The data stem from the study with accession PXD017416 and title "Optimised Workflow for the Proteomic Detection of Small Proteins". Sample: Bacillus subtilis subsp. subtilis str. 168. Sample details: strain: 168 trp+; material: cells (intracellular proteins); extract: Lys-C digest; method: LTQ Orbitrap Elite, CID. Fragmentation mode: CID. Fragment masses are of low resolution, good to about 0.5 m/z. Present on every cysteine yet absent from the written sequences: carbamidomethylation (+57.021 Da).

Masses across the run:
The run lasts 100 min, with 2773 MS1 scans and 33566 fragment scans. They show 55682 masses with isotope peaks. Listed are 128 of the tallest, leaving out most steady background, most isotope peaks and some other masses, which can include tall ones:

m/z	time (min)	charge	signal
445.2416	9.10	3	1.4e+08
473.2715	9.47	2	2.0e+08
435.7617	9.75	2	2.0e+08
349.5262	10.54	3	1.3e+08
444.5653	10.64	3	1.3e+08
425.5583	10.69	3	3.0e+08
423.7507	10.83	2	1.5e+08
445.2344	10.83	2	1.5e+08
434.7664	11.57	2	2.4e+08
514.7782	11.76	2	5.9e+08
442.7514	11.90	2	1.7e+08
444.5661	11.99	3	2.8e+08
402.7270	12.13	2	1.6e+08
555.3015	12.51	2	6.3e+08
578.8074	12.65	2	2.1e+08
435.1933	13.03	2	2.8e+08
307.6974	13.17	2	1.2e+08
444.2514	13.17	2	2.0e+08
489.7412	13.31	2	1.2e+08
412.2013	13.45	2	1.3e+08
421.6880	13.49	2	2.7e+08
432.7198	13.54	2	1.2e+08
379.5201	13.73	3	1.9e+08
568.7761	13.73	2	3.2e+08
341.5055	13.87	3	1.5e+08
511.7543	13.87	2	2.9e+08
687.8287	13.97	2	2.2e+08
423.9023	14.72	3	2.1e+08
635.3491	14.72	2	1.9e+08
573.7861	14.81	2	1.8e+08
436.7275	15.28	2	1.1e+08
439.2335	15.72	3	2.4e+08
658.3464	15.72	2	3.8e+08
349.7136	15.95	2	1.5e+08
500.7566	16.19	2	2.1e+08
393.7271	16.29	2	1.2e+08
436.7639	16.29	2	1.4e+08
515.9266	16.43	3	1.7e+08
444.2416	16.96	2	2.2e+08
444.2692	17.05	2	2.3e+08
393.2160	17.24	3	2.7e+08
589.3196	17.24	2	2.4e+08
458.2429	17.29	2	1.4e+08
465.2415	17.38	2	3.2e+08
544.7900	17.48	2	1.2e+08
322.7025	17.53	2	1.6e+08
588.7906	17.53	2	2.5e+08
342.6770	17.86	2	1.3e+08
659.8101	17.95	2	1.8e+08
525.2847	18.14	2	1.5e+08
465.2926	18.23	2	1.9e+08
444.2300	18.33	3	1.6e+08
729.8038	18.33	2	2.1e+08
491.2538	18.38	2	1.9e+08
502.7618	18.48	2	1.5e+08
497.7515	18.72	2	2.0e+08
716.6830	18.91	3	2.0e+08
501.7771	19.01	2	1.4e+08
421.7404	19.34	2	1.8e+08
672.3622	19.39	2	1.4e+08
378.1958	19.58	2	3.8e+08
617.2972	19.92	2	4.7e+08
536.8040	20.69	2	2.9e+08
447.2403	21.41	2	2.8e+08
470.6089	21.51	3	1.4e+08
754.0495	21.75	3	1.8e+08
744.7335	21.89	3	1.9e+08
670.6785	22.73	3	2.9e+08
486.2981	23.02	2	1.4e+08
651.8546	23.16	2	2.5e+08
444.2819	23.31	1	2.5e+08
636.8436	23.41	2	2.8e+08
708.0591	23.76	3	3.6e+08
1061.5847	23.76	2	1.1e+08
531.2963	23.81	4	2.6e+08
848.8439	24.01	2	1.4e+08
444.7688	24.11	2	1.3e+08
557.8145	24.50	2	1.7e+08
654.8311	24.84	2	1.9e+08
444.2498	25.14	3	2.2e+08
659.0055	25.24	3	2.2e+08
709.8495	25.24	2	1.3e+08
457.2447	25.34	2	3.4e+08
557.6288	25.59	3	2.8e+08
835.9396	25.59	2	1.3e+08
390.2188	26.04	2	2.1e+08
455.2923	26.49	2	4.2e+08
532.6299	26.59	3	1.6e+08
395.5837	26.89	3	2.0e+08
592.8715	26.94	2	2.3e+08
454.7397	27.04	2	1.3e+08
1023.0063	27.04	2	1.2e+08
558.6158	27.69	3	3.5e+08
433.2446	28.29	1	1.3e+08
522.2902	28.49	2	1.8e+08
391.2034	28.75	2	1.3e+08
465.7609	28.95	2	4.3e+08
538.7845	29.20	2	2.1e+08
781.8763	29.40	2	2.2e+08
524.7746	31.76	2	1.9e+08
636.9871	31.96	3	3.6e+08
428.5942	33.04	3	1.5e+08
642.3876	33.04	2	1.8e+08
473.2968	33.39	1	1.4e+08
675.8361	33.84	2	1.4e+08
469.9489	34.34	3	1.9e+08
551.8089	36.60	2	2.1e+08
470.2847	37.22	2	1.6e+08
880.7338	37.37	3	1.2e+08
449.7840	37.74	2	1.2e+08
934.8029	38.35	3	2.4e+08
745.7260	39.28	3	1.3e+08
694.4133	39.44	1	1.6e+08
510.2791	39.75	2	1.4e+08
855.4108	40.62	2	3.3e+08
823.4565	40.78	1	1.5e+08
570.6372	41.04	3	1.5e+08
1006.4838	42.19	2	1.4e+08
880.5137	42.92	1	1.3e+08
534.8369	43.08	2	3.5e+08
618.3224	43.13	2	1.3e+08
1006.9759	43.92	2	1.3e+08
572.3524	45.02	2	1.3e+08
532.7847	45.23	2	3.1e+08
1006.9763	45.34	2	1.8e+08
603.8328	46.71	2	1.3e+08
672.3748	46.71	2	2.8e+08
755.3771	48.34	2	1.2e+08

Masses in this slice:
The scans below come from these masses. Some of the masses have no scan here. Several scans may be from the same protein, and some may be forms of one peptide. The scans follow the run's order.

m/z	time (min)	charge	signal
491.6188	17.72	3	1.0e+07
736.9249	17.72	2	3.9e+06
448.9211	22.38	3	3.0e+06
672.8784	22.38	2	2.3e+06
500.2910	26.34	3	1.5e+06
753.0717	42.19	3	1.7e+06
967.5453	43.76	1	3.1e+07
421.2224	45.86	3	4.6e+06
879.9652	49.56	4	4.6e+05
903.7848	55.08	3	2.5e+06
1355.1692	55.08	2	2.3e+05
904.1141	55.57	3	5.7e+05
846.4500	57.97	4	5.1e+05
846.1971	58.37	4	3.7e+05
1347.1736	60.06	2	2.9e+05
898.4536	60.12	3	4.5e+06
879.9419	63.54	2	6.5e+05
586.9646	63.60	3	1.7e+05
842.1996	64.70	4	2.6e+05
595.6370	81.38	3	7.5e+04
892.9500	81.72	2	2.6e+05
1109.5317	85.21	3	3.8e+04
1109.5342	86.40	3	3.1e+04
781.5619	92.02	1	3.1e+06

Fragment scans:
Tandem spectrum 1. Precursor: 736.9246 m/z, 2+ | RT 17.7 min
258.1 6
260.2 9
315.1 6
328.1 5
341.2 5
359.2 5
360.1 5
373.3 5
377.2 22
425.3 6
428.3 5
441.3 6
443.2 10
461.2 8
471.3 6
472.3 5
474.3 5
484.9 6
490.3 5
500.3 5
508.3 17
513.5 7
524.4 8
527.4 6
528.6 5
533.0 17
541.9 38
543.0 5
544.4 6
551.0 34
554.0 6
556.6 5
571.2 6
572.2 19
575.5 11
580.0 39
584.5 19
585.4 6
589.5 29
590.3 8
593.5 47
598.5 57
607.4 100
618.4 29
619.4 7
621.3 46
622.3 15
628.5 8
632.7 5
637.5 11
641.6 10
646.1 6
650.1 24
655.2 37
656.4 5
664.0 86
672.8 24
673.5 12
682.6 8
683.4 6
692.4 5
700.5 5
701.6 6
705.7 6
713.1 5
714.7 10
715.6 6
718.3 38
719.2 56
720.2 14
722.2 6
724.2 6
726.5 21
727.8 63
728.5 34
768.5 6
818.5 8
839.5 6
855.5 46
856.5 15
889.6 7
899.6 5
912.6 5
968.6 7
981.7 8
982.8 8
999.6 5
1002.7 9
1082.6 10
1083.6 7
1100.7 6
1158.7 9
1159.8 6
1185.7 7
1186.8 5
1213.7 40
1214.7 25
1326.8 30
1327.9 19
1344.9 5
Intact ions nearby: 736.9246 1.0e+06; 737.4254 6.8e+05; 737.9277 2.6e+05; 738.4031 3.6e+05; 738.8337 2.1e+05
Explained peaks: 607.4 (b12 2+) | 664.0 (b13 2+ or y13-H2O 2+) | 727.8 (p-H2O 2+) | 855.5 (b8) | 1213.7 (b12) | 580.0 (y11 2+) | 551.0 (b11 2+) | 1326.8 (b13) | 618.4 (y6) | 1214.7 (b12 13C) | 726.5 (b7) | 1327.9 (b13 13C) | 584.5 (b5) | 856.5 (b8 13C) | 637.5 (b6-H2O) | 1082.6 (b11-H2O) | 1158.7 (y11) | 260.2 (y2) | 1002.7 (y10) | 818.5 (y8) | 889.6 (y9) | 1185.7 (a12) | 619.4 (y6 13C) | 471.3 (b4) | 1159.8 (y11 13C) | 1100.7 (b11) | 585.4 (b5 13C) | 544.4 (y5-NH3) | 999.6 (b10) | 912.6 (b9) | 373.3 (y3) | 474.3 (y4) | 1344.9 (y13)
Interpretation: KADRIAAEGSTLIK
Est. probability: 99%
Other candidates: none
Source protein: Elongation factor Ts (tsf, P80700)

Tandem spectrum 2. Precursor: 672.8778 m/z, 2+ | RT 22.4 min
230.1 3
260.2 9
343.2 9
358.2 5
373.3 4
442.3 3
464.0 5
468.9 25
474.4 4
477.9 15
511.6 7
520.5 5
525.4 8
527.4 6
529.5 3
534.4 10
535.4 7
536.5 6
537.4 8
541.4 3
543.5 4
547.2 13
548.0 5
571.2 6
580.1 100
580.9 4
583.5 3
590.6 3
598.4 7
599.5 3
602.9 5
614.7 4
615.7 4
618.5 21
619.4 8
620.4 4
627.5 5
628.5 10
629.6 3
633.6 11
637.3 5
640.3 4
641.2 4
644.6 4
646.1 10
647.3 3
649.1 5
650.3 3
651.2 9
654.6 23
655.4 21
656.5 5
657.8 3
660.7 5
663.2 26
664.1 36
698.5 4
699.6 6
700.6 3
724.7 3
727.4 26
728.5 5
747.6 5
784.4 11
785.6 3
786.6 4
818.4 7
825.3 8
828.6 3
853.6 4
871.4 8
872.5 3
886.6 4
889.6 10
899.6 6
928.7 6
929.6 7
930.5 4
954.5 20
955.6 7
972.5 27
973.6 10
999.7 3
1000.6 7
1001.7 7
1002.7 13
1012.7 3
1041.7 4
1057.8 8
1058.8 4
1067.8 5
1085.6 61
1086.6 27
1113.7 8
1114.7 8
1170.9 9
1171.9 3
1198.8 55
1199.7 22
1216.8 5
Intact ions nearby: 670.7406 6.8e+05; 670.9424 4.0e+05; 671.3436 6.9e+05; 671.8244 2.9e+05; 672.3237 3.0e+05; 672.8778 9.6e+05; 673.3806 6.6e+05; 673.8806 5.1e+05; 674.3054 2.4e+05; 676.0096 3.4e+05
Relative to scan 1, this peptide measures about 128.09 Da lighter. Shared peaks include that scan's y2, y3, y4, y6, y8, y9, y10 and y11 2+. Moved by the same mass: scan 1's b4 to 343.2 (b3 here), b7 to 598.4 (b6 here), b8 to 727.4 (b7 here), b9 to 784.4 (b8 here), b11 to 972.5 (b10 here).
Explained peaks: 580.1 (y11 2+) | 1085.6 (b11) | 1198.8 (b12) | 664.1 (p-H2O 2+) | 1086.6 (b11 13C) | 972.5 (b10) | 727.4 (b7) | 1199.7 (b12 13C) | 618.5 (y6) | 954.5 (b10-H2O) | 1002.7 (y10) | 784.4 (b8) | 628.5 (y12-H2O 2+) | 973.6 (b10 13C) | 889.6 (y9) | 343.2 (b3) | 260.2 (y2) | 619.4 (y6 13C) | 598.4 (b6) | 818.4 (y8) | 527.4 (b5) | 747.6 (y7) | 728.5 (b7 13C) | 373.3 (y3) | 474.4 (y4) | 599.5 (b6 13C) | 785.6 (b8 13C)
Interpretation: ADRIAAEGSTLIK
Est. probability: 99%
Other candidates: none
Source protein: Elongation factor Ts (tsf, P80700)

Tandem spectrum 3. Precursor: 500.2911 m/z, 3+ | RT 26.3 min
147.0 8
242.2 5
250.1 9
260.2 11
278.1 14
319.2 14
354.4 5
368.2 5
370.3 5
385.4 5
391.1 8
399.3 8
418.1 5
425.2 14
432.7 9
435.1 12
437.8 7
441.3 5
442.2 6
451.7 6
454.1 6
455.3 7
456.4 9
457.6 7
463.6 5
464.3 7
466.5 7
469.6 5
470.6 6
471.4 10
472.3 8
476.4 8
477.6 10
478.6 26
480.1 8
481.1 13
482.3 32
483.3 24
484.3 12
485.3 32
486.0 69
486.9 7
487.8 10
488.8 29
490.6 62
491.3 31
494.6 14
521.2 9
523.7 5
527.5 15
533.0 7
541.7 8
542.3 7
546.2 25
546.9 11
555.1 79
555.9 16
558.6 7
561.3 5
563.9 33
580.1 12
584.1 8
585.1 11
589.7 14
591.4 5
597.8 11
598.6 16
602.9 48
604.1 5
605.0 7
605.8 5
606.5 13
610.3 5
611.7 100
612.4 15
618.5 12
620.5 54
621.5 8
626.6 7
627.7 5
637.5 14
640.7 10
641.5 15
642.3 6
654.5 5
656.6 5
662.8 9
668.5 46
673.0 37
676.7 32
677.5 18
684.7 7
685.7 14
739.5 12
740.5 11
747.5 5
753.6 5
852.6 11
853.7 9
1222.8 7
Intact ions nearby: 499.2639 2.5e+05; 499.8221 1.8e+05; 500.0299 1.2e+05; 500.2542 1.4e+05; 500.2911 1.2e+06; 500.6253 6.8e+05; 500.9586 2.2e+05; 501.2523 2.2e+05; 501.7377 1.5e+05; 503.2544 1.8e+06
Compared with scan 1, the neutral mass is about 26.02 Da heavier. Recurring here: scan 1's y2, y6 and y11 2+. Shifted by that mass, divided by the ion's charge: that scan's b5 to 610.3, b11 2+ to 563.9, b12 2+ to 620.5.
Explained peaks: 620.5 (b12 2+) | 673.0 (y13 2+) | 563.9 (b11 2+) | 676.7 (b13 2+) | 637.5 (y12 2+) | 494.6 (p-H2O 3+) | 580.1 (y11 2+) | 618.5 (y6) | 260.2 (y2) | 456.4 (y4-H2O) | 147.0 (y1) | 441.3 (b8 2+) | 561.3 (y5) | 242.2 (y2-H2O) | 747.5 (y7) | 610.3 (b5)
Interpretation: (+26)-KADRIAAEGSTLIK
Est. probability: 80%
Other candidates: none
Source protein: Elongation factor Ts (tsf, P80700), if the peptide is right

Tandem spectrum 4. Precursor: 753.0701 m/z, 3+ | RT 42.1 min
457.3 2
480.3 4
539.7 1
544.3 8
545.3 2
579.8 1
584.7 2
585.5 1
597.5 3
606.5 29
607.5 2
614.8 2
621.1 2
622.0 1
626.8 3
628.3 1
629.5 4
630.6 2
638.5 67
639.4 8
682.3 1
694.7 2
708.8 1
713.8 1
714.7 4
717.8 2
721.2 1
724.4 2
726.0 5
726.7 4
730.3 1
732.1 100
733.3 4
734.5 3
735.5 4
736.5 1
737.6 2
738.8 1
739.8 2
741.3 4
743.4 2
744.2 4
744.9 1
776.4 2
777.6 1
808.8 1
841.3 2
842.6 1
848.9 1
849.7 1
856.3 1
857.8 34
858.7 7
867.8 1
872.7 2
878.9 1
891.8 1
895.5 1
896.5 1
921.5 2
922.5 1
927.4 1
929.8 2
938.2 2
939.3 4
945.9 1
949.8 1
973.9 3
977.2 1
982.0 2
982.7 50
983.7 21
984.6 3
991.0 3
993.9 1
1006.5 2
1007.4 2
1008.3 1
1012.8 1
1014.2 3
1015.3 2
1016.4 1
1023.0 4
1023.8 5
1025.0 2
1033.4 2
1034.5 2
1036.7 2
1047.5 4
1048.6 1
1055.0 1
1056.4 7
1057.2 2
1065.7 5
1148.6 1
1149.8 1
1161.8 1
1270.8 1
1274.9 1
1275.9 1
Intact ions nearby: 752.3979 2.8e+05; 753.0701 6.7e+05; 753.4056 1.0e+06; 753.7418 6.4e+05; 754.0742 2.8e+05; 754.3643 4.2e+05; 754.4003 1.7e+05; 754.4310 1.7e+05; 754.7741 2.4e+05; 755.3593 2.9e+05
Explained peaks: 638.5 (y10 2+) | 982.7 (b17 2+ or b9) | 857.8 (b15 2+) | 544.3 (y4) | 939.3 (b16 2+) | 1023.0 (y17 2+) | 597.5 (b6) | 1006.5 (y8) | 545.3 (y4 13C)
Interpretation: LVGIITNRDLRFISDYSM(ox)K
Est. probability: 55%
Other candidates: none
Source protein: Inosine-5'-monophosphate dehydrogenase (guaB, P21879), if the peptide is right

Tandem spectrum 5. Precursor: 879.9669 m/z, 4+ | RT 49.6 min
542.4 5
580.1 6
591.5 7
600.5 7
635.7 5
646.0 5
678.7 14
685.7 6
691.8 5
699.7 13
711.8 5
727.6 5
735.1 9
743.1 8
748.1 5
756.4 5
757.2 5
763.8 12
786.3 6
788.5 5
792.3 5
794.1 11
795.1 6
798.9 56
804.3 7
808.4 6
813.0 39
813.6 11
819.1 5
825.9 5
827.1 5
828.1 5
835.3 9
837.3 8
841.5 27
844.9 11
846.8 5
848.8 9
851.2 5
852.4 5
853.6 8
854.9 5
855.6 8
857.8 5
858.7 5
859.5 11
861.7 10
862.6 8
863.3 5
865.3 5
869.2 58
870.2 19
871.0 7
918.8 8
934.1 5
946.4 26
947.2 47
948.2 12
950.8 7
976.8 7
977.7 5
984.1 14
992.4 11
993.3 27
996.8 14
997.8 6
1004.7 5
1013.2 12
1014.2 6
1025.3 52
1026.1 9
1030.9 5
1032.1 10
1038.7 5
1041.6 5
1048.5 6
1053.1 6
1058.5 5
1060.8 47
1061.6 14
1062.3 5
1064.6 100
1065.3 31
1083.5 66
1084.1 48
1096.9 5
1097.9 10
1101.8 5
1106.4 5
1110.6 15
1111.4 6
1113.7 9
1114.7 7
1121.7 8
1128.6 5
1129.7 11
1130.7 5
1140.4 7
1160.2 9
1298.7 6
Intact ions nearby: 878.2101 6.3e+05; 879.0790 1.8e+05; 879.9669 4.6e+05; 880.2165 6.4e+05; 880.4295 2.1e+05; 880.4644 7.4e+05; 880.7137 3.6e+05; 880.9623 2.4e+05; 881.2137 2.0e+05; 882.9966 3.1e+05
Explained peaks: 1064.6 (y30 3+) | 1083.5 (y31 3+) | 869.2 (y15 2+) | 1025.3 (y19 2+) | 947.2 (y17 2+) | 1060.8 (y20 2+) | 813.0 (b17 2+) | 841.5 (b9 or b18 2+) | 984.1 (y27 3+) | 996.8 (y18 2+) | 699.7 (b14 2+ or y12 2+) | 1013.2 (y28 3+) | 1032.1 (y29 3+) | 835.3 (y7) | 1113.7 (y9) | 735.1 (b15 2+) | 1114.7 (y9 13C) | 1298.7 (b13)
Interpretation: VGIGPGSICTTRVVAGVGVPQITAIYDCATEARK
Est. probability: 99%
Other candidates: none
Source protein: Inosine-5'-monophosphate dehydrogenase (guaB, P21879)

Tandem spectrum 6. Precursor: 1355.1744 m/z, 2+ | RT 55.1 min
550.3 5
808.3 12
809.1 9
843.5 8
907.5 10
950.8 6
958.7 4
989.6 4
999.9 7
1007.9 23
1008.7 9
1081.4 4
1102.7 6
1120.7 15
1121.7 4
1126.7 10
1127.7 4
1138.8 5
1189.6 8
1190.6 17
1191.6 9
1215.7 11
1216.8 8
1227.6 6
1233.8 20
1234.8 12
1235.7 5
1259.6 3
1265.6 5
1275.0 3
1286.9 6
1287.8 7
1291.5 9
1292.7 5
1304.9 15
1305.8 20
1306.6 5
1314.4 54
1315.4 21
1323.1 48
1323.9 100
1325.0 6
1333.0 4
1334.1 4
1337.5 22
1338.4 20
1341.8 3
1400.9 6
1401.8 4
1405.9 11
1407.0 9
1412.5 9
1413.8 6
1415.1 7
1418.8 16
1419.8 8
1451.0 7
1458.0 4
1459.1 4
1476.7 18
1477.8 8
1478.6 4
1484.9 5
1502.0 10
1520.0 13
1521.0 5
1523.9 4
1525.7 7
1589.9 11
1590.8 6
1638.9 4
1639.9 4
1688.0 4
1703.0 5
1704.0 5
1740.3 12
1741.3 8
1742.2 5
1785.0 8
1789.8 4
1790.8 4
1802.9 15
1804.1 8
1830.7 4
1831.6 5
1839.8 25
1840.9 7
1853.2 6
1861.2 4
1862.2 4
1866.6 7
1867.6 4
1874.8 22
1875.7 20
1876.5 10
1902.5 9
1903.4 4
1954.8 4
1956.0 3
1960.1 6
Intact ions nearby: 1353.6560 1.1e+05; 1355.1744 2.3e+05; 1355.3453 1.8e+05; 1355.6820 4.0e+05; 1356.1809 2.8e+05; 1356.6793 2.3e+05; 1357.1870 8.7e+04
Explained peaks: 1839.8 (y17) | 1233.8 (b11) | 1476.7 (y14) | 1190.6 (y11) | 1418.8 (b13) | 1304.9 (b12) | 1120.7 (b10) | 1802.9 (b17) | 1520.0 (b14) | 808.3 (y7) | 1234.8 (b11 13C) | 1215.7 (b11-H2O) | 1405.9 (y13) | 1589.9 (y15) | 1502.0 (b14-H2O) | 907.5 (y8) | 1291.5 (y12) | 1191.6 (y11 13C) | 1407.0 (y13 13C) | 1785.0 (b17-H2O) | 1419.8 (b13 13C) | 1477.8 (y14 13C) | 1804.1 (b17 13C) | 1287.8 (b12-NH3) | 1840.9 (y17 13C) | 1102.7 (b10-H2O) | 1400.9 (b13-H2O) | 1286.9 (b12-H2O) | 1590.8 (y15 13C) | 1292.7 (y12 13C) | 1704.0 (y16 13C) | 1521.0 (b14 13C) | 1703.0 (y16) | 550.3 (y5) | 1954.8 (y18) | 1121.7 (b10 13C) | 989.6 (b9-H2O) | 1688.0 (b16) | 1956.0 (y18 13C)
Interpretation: ELLNTLADHLLANTPADVEEAM(ox)GQK
Est. probability: 99%
Other candidates: none
Source protein: Elongation factor Ts (tsf, P80700)

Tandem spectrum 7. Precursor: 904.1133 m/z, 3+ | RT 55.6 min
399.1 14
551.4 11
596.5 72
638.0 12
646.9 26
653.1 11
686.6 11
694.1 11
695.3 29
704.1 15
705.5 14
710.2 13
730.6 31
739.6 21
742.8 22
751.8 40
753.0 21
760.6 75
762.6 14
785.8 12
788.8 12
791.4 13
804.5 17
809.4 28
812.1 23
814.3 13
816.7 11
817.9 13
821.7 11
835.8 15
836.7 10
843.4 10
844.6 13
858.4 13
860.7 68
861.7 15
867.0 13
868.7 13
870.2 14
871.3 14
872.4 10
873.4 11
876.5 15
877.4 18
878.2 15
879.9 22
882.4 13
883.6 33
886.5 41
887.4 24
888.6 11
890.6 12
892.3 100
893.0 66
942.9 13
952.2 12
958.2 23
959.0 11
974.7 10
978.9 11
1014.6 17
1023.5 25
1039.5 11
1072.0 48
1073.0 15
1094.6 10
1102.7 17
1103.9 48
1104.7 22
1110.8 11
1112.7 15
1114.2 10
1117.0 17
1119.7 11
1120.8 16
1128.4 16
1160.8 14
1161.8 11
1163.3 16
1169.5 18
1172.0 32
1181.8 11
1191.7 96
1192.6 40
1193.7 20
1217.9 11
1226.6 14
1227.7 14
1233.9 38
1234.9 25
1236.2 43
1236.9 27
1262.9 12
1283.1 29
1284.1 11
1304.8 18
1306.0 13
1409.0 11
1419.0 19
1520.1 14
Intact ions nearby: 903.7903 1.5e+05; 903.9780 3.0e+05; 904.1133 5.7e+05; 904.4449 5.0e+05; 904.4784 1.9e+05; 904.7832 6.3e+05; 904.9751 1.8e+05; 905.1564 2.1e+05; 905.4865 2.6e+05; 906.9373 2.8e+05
Against scan 6, the neutral mass is about 0.98 Da heavier. Shared peaks include that scan's b10, b11, b12, b13 and b14.
Explained peaks: 1191.7 (y11) | 760.6 (b14 2+) | 596.5 (y11 2+) | 1192.6 (y11 13C) | 1233.9 (b11) | 809.4 (y7) | 1023.5 (y9) | 739.6 (y14 2+) | 1419.0 (b13) | 1304.8 (b12) | 1102.7 (b10-H2O) | 1120.8 (b10) | 704.1 (y13 2+) | 1520.1 (b14) | 1306.0 (b12 13C) | 710.2 (b13 2+) | 791.4 (y7-H2O) | 844.6 (b16 2+) | 551.4 (y5) | 653.1 (b12 2+ or y18 3+) | 1094.6 (y10)
Interpretation: ELLNTLADHLLANTPADVEEAM(ox)GQ(deam)K
Est. probability: 95%
Other candidates: none
Source protein: Elongation factor Ts (tsf, P80700)

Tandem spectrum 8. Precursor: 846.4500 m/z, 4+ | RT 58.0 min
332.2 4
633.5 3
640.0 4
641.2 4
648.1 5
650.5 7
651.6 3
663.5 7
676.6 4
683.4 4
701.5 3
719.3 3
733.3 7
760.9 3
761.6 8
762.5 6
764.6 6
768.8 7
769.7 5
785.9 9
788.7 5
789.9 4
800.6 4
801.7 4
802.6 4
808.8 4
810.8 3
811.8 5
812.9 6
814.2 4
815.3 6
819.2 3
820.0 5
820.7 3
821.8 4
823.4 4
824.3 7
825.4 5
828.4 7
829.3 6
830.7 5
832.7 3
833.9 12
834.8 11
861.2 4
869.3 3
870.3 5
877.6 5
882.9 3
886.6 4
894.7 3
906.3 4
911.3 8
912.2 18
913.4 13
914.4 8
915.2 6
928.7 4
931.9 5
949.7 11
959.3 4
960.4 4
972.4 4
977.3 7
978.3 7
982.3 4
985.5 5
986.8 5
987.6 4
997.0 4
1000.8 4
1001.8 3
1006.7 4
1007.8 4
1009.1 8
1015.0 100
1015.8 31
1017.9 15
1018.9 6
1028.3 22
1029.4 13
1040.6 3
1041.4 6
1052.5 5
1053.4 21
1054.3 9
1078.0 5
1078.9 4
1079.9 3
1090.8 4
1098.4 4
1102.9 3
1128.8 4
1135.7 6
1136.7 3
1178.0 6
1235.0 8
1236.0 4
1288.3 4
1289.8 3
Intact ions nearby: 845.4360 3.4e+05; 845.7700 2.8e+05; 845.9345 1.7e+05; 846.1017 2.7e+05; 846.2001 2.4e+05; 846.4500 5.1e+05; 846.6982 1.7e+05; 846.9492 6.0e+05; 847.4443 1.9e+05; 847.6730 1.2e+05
Explained peaks: 1015.0 (y30 3+) | 1028.3 (y20 2+) | 913.4 (y18 2+) | 833.9 (y16 2+ or y24-H2O 3+) | 650.5 (b6) | 651.6 (b6 13C)
Interpretation: LNIPVISAGM(ox)DTVTESAMAIAMARQGGLGIIHK isolated at M+1
Est. probability: 75%
Other candidates: LNIPVISAGM(ox)DTVTESAMAIAMARQ(deam)GGLGIIHK (15%)
The 1 Da shift has two readings: isotope or deamidation.
Source protein: Inosine-5'-monophosphate dehydrogenase (guaB, P21879)

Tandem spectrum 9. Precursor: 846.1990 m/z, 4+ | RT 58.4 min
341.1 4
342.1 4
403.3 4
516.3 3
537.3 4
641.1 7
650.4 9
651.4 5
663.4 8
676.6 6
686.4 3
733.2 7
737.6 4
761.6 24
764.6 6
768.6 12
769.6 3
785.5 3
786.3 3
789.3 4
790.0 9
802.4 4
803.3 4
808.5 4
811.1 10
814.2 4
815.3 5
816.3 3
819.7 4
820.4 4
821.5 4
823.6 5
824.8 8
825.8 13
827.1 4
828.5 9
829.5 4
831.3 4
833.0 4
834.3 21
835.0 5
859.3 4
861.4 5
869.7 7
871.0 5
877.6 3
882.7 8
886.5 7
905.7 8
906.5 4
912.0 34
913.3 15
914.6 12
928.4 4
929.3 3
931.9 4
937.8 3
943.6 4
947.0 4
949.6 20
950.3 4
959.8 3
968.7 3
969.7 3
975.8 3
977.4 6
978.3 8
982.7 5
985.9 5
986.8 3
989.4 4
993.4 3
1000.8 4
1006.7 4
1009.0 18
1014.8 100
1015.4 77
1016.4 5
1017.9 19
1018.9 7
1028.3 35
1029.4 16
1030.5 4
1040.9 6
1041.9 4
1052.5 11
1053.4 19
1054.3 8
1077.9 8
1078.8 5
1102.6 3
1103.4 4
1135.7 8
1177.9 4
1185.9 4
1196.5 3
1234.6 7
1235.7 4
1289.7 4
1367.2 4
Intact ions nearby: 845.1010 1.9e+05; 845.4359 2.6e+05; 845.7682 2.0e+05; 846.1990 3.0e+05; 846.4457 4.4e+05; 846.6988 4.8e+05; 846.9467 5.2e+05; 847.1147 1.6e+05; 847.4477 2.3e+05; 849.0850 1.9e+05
Explained peaks: 1014.8 (y30 3+) | 1028.3 (y20 2+) | 834.3 (y16 2+) | 949.6 (y28 3+) | 913.3 (y18 2+) | 768.6 (y15 2+) | 1052.5 (y31 3+) | 650.4 (b6) | 1077.9 (y21 2+) | 663.4 (y6-NH3) | 651.4 (b6 13C) | 537.3 (b5) | 808.5 (b8)
Interpretation: LNIPVISAGM(ox)DTVTESAMAIAMARQGGLGIIHK
Est. probability: 98%
Other candidates: none
Source protein: Inosine-5'-monophosphate dehydrogenase (guaB, P21879)

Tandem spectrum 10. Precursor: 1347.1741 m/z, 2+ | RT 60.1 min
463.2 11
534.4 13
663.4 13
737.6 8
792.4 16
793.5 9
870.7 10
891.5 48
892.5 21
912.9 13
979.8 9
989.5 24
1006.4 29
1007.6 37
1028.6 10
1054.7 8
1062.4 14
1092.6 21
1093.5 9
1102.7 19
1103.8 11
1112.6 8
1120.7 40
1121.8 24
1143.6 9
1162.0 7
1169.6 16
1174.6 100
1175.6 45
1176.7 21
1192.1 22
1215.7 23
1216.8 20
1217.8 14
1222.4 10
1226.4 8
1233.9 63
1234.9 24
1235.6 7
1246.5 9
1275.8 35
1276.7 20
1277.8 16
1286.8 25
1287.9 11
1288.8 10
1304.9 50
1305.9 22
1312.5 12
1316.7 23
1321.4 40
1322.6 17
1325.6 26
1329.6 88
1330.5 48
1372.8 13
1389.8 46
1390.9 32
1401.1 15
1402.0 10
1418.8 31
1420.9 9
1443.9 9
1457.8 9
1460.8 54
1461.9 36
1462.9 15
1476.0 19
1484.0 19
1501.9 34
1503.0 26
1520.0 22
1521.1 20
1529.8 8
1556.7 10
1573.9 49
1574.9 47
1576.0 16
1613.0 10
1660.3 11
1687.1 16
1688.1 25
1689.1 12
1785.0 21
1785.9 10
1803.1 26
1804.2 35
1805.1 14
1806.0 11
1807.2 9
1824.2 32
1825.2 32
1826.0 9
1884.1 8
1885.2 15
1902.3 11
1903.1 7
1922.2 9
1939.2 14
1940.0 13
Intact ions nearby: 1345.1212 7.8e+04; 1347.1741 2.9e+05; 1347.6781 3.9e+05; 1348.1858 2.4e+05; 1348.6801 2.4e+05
Relative to scan 6, this peptide measures about 16.00 Da lighter. Recurring here: that scan's b10, b11, b12, b13, b14, b16 and b17. Moved by the same mass: scan 6's y5 to 534.4, y7 to 792.4, y8 to 891.5, y11 to 1174.6, y12 to 1275.8.
Explained peaks: 1174.6 (y11) | 1233.9 (b11) | 1460.8 (y14) | 1304.9 (b12) | 1573.9 (y15) | 891.5 (y8) | 1574.9 (y15 13C) | 1389.8 (y13) | 1175.6 (y11 13C) | 1120.7 (b10) | 1007.6 (b9) | 1461.9 (y14 13C) | 1275.8 (y12) | 1804.2 (b17 13C) | 1501.9 (b14-H2O) | 1824.2 (y17) | 1825.2 (y17 13C) | 1390.9 (y13 13C) | 1418.8 (b13) | 1006.4 (y9) | 1503.0 (b14-H2O 13C) | 1803.1 (b17) | 1688.1 (b16) | 1286.8 (b12-H2O) | 1121.8 (b10 13C) | 989.5 (b9-H2O or y9-NH3) | 1234.9 (b11 13C) | 1215.7 (b11-H2O) | 1520.0 (b14) | 1305.9 (b12 13C) | 892.5 (y8 13C) | 1785.0 (b17-H2O) | 1092.6 (a10) | 1276.7 (y12 13C) | 1521.1 (b14 13C) | 1102.7 (b10-H2O) | 792.4 (y7) | 1169.6 (y22 2+) | 1687.1 (y16) | 1939.2 (y18) | 1062.4 (y20 2+) | 912.9 (y17 2+) | 534.4 (y5) | 663.4 (y6) | 1940.0 (y18 13C) | 1689.1 (b16 13C) | 1287.9 (b12-H2O 13C) | 1103.8 (b10-H2O 13C) | 463.2 (y4) | 1785.9 (b17-H2O 13C) | 870.7 (b8) | 793.5 (y7 13C) | 979.8 (a9) | 1112.6 (y21 2+) | 1884.1 (b18-H2O) | 737.6 (b7-H2O) | 1226.4 (y23 2+)
Interpretation: ELLNTLADHLLANTPADVEEAMGQK
Est. probability: 99%
Other candidates: none
Source protein: Elongation factor Ts (tsf, P80700)

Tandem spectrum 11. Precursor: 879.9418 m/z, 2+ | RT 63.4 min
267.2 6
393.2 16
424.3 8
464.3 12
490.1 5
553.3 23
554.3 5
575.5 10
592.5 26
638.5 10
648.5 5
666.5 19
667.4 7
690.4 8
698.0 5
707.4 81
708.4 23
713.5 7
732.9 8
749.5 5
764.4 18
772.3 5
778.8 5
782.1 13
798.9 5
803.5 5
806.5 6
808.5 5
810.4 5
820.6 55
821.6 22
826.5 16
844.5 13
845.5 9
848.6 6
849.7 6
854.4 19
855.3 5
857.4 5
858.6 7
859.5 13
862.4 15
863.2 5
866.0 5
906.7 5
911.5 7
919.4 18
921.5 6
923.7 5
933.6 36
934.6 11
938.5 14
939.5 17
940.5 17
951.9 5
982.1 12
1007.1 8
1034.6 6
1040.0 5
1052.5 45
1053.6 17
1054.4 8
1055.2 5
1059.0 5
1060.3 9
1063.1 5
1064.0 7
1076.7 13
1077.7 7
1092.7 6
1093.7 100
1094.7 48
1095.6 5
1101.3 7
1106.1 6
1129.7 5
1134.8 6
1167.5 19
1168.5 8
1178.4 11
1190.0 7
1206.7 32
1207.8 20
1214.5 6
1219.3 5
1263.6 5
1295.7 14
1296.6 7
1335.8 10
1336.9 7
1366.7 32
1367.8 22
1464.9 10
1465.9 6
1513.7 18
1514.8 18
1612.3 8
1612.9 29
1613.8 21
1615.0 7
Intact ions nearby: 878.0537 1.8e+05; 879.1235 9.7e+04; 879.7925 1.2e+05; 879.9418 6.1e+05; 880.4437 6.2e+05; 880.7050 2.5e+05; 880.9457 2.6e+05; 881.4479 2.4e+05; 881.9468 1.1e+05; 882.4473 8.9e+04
Explained peaks: 1093.7 (y9) | 707.4 (y6) | 820.6 (y7) | 1094.7 (y9 13C) | 1052.5 (b8) | 933.6 (y8) | 1206.7 (y10) | 1366.7 (b11) | 1612.9 (b13) | 592.5 (y5) | 708.4 (y6 13C) | 553.3 (b4) | 1367.8 (b11 13C) | 821.6 (y7 13C) | 1613.8 (b13 13C) | 1207.8 (y10 13C) | 666.5 (b5) | 1514.8 (b12 13C) | 1513.7 (b12) | 939.5 (b7) | 1053.6 (b8 13C) | 826.5 (b6) | 393.2 (y3) | 1295.7 (b10) | 1076.7 (y9-NH3) | 464.3 (y4) | 934.6 (y8 13C) | 1335.8 (y11) | 1464.9 (y12) | 575.5 (y5-NH3) | 638.5 (a5) | 424.3 (b3) | 732.9 (y12 2+) | 690.4 (y6-NH3) | 1296.6 (b10 13C) | 1077.7 (y9-NH3 13C) | 1336.9 (y11 13C) | 667.4 (b5 13C) | 1465.9 (y12 13C) | 806.5 (y13 2+) | 267.2 (a2) | 921.5 (b7-H2O) | 1034.6 (b8-H2O) | 808.5 (b6-H2O) | 803.5 (y7-NH3) | 648.5 (b5-H2O) | 554.3 (b4 13C)
Interpretation: FFEEICLLDQAFVK
Est. probability: 99%
Other candidates: none
Source protein: Elongation factor Ts (tsf, P80700)

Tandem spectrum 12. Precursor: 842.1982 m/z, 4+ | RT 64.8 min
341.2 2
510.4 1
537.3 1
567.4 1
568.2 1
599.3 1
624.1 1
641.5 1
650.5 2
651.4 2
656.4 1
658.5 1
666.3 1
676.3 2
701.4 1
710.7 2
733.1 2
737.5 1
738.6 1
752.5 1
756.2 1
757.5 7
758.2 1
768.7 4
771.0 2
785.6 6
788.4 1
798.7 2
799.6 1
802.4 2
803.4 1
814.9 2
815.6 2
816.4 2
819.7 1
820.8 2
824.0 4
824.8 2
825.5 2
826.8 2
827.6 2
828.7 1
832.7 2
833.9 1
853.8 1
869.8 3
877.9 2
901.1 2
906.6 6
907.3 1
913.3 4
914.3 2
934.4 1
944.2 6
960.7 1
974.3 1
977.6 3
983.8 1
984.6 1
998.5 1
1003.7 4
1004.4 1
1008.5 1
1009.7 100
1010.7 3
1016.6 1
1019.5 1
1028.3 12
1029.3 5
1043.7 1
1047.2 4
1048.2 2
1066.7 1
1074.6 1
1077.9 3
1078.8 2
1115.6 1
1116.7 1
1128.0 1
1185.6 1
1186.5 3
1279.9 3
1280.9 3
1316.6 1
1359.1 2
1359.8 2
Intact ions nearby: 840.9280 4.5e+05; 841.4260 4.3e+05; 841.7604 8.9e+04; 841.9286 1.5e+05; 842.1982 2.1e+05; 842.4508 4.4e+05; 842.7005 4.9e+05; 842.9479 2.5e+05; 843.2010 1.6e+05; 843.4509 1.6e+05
Compared with scan 9, the neutral mass is about 16.00 Da lighter. Shared peaks include that scan's b6, y18 2+, y20 2+ and y21 2+. Moved by the same mass, divided by the ion's charge: scan 9's y31 3+ to 1047.2.
Explained peaks: 1028.3 (y20 2+) | 1047.2 (y31 3+) | 913.3 (y18 2+) | 977.6 (y19 2+) | 1279.9 (y25 2+) | 869.8 (y17 2+) | 1077.9 (y21 2+) | 1359.1 (y27 2+) | 650.5 (b6) | 733.1 (y14 2+)
Interpretation: LNIPVISAGMDTVTESAMAIAMARQGGLGIIHK
Est. probability: 99%
Other candidates: none
Source protein: Inosine-5'-monophosphate dehydrogenase (guaB, P21879)

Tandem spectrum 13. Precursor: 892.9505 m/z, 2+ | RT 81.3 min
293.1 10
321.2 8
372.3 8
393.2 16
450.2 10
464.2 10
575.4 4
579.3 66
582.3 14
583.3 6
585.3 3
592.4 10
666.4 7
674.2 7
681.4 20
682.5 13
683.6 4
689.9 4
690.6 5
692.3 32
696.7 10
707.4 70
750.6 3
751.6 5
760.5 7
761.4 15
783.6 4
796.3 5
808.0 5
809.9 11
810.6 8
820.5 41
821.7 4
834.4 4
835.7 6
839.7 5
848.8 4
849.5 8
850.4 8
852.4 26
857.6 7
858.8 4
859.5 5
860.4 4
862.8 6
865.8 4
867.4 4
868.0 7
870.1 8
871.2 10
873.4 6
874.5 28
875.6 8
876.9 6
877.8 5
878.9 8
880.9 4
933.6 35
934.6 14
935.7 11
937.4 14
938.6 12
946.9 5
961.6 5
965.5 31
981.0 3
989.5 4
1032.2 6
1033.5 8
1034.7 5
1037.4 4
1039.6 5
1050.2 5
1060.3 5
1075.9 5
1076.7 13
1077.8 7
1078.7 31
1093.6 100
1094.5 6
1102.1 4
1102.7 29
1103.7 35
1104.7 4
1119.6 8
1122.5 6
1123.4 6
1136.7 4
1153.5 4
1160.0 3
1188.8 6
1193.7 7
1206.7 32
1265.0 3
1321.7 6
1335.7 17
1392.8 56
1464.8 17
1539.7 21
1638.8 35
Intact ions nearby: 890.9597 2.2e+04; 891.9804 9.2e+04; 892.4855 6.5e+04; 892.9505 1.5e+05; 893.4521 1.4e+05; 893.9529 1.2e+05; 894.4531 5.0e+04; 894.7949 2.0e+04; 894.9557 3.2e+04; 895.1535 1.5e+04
Relative to scan 11, this peptide measures about 26.02 Da heavier. Shared peaks include that scan's y5, y6, y7, y8, y9, y10, y11 and y12. Moved by the same mass: that scan's b3 to 450.2, b4 to 579.3, b5 to 692.3, b6 to 852.4, b7 to 965.5.
Explained peaks: 1093.6 (y9) | 707.4 (y6) | 579.3 (b4) | 1392.8 (b11) | 820.5 (y7) | 933.6 (y8) | 1638.8 (b13) | 692.3 (b5) | 1206.7 (y10) | 965.5 (b7) | 1078.7 (b8) | 852.4 (b6) | 1539.7 (b12) | 1464.8 (y12) | 1335.7 (y11) | 393.2 (y3) | 934.6 (y8 13C) | 293.1 (a2) | 464.2 (y4) | 450.2 (b3) | 592.4 (y5) | 321.2 (b2) | 1193.7 (b9) | 1321.7 (b10) | 1094.5 (y9 13C) | 575.4 (y5-NH3) | 834.4 (b6-H2O)
Interpretation: (+26)-FFEEICLLDQAFVK
Est. probability: 90%
Other candidates: none
Source protein: Elongation factor Ts (tsf, P80700)

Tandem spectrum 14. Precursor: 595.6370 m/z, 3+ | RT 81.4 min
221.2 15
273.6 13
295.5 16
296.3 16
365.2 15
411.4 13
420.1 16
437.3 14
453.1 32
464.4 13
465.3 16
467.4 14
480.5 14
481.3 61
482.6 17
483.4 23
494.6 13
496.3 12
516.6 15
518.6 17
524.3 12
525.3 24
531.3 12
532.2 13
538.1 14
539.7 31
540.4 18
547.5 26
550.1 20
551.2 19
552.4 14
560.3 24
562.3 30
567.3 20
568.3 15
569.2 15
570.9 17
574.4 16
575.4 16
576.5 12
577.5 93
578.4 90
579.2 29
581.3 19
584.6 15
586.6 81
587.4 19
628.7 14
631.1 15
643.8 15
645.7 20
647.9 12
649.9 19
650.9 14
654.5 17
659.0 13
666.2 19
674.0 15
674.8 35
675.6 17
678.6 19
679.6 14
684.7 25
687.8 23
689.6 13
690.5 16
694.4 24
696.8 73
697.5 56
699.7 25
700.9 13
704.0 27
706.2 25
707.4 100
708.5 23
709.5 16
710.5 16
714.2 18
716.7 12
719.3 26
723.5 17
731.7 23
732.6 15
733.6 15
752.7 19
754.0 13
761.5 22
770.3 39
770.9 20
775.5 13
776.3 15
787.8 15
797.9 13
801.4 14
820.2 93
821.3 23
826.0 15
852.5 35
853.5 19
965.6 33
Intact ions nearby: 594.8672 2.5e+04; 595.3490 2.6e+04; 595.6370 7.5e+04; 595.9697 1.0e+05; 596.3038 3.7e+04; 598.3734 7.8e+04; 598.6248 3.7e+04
The same neutral mass as scan 13, at another charge and at about the same time. The peaks in common include scan 13's b6, b7, y4 and y6.
Explained peaks: 707.4 (y6) | 820.2 (b13 2+ or y7) | 696.8 (b11 2+) | 770.3 (b12 2+) | 852.5 (b6) | 965.6 (b7) | 539.7 (b8 2+) | 547.5 (y9 2+) | 483.4 (b7 2+) | 708.5 (y6 13C) | 853.5 (b6 13C) | 467.4 (y8 2+) | 464.4 (y4)
Interpretation: (+26)-FFEEICLLDQAFVK
Est. probability: 80%
Other candidates: none
Source protein: Elongation factor Ts (tsf, P80700), if the peptide is right

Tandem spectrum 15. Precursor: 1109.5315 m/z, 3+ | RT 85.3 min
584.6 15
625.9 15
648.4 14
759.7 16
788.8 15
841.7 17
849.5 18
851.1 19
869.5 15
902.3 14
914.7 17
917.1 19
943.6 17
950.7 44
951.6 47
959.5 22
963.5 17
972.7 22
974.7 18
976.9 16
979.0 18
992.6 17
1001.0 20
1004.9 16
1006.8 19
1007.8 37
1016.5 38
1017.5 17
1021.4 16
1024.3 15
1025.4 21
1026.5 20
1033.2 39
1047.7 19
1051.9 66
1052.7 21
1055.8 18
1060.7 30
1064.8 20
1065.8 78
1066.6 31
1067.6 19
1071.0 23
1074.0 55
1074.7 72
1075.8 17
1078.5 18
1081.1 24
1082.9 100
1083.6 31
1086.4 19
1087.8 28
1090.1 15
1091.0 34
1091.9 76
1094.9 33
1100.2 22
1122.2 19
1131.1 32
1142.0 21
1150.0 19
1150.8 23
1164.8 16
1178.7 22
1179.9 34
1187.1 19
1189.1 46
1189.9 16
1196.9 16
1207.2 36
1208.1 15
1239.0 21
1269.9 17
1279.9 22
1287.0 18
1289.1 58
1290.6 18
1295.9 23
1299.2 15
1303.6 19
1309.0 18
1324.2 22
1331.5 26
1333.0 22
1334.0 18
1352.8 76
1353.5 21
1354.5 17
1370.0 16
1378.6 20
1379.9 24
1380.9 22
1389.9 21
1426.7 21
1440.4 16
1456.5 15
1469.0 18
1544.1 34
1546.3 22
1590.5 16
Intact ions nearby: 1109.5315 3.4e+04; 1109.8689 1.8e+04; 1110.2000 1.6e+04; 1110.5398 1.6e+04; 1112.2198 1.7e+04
Explained peaks: 1352.8 (b13 or y26 2+) | 1074.7 (b21 2+) | 1289.1 (y24 2+) | 951.6 (y9) | 1033.2 (y30 3+) | 1207.2 (y23 2+) | 1179.9 (y11 or b23-H2O 2+) | 1131.1 (b22 2+) | 1379.9 (y13) | 1150.8 (y22 2+) | 1380.9 (y13 13C) | 1426.7 (y27 2+) | 1025.4 (b20 2+) | 974.7 (b19 2+) | 1440.4 (b28 2+)
Interpretation: DDSSAFGAYLHMGGRIGVLTVLN(deam)GTTDEETAK
Est. probability: 45%
Other candidates: none
Source protein: Elongation factor Ts (tsf, P80700), if the peptide is right

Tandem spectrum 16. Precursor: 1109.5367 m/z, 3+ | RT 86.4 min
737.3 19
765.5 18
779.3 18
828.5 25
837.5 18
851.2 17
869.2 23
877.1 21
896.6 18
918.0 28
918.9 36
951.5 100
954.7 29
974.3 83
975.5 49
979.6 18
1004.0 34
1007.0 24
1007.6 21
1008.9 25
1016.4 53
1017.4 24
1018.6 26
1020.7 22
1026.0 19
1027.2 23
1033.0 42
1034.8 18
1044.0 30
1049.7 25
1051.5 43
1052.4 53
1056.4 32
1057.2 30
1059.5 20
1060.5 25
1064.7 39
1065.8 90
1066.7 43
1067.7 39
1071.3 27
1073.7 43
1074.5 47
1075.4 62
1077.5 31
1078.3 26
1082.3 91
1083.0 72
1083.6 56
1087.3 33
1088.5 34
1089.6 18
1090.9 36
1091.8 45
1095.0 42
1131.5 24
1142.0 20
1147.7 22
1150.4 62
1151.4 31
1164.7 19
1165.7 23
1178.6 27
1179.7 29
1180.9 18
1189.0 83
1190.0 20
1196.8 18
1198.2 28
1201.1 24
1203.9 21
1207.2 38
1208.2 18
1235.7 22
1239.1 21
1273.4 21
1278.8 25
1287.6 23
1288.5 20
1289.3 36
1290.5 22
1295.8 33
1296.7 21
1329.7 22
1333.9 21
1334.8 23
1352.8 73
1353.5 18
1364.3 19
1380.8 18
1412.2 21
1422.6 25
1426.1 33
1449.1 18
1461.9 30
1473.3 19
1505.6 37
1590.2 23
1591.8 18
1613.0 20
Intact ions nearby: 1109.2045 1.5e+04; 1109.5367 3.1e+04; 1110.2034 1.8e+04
Explained peaks: 951.5 (y9) | 1082.3 (y21 2+) | 1189.0 (b23 2+) | 1352.8 (b13 or y26 2+) | 1207.2 (y23 2+) | 1505.6 (y29 2+) | 1295.8 (b12) | 1461.9 (y28 2+) | 1179.7 (y11) | 1278.8 (y12) | 1131.5 (b22 2+) | 1296.7 (b12 13C) | 1164.7 (b11)
Interpretation: DDSSAFGAYLHMGGRIGVLTVLN(deam)GTTDEETAK
Est. probability: 90%
Other candidates: none
Source protein: Elongation factor Ts (tsf, P80700)

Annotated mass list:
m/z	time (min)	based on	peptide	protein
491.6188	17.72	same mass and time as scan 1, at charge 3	KADRIAAEGSTLIK	tsf
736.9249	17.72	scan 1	KADRIAAEGSTLIK	tsf
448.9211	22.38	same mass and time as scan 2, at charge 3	ADRIAAEGSTLIK	tsf
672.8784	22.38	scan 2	ADRIAAEGSTLIK	tsf
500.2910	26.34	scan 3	(+26)-KADRIAAEGSTLIK (uncertain)	tsf, if the peptide is right
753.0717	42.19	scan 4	LVGIITNRDLRFISDYSM(ox)K (uncertain)	guaB, if the peptide is right
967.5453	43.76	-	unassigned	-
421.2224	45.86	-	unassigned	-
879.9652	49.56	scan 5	VGIGPGSICTTRVVAGVGVPQITAIYDCATEARK	guaB
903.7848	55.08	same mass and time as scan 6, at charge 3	ELLNTLADHLLANTPADVEEAM(ox)GQK	tsf
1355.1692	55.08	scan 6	ELLNTLADHLLANTPADVEEAM(ox)GQK	tsf
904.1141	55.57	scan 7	ELLNTLADHLLANTPADVEEAM(ox)GQ(deam)K	tsf
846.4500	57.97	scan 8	LNIPVISAGM(ox)DTVTESAMAIAMARQGGLGIIHK isolated at M+1 (uncertain)	guaB
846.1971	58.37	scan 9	LNIPVISAGM(ox)DTVTESAMAIAMARQGGLGIIHK	guaB
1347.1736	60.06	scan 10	ELLNTLADHLLANTPADVEEAMGQK	tsf
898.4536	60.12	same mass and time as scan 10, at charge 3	ELLNTLADHLLANTPADVEEAMGQK	tsf
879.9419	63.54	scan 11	FFEEICLLDQAFVK	tsf
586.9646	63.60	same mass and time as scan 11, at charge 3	FFEEICLLDQAFVK	tsf
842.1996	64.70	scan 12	LNIPVISAGMDTVTESAMAIAMARQGGLGIIHK	guaB
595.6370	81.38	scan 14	(+26)-FFEEICLLDQAFVK (uncertain)	tsf, if the peptide is right
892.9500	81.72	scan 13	(+26)-FFEEICLLDQAFVK	tsf
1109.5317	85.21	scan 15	DDSSAFGAYLHMGGRIGVLTVLN(deam)GTTDEETAK (only a guess)	tsf, if the peptide is right
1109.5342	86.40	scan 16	DDSSAFGAYLHMGGRIGVLTVLN(deam)GTTDEETAK	tsf
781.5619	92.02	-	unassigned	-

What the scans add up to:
- Scans 1, 2, 6, 7, 10, 11, 13 and 16: 5 peptides of Elongation factor Ts (tsf, P80700). These scans cover residues 51-64, 90-114, 147-178 and 234-247 of its 293 residues. Scans 3, 14 and 15 may belong here too.
- Scans 5, 8, 9 and 12: 2 peptides of Inosine-5'-monophosphate dehydrogenase (guaB, P21879). These scans cover residues 42-74 and 300-333 of its 488 residues. Scan 4 may belong here too.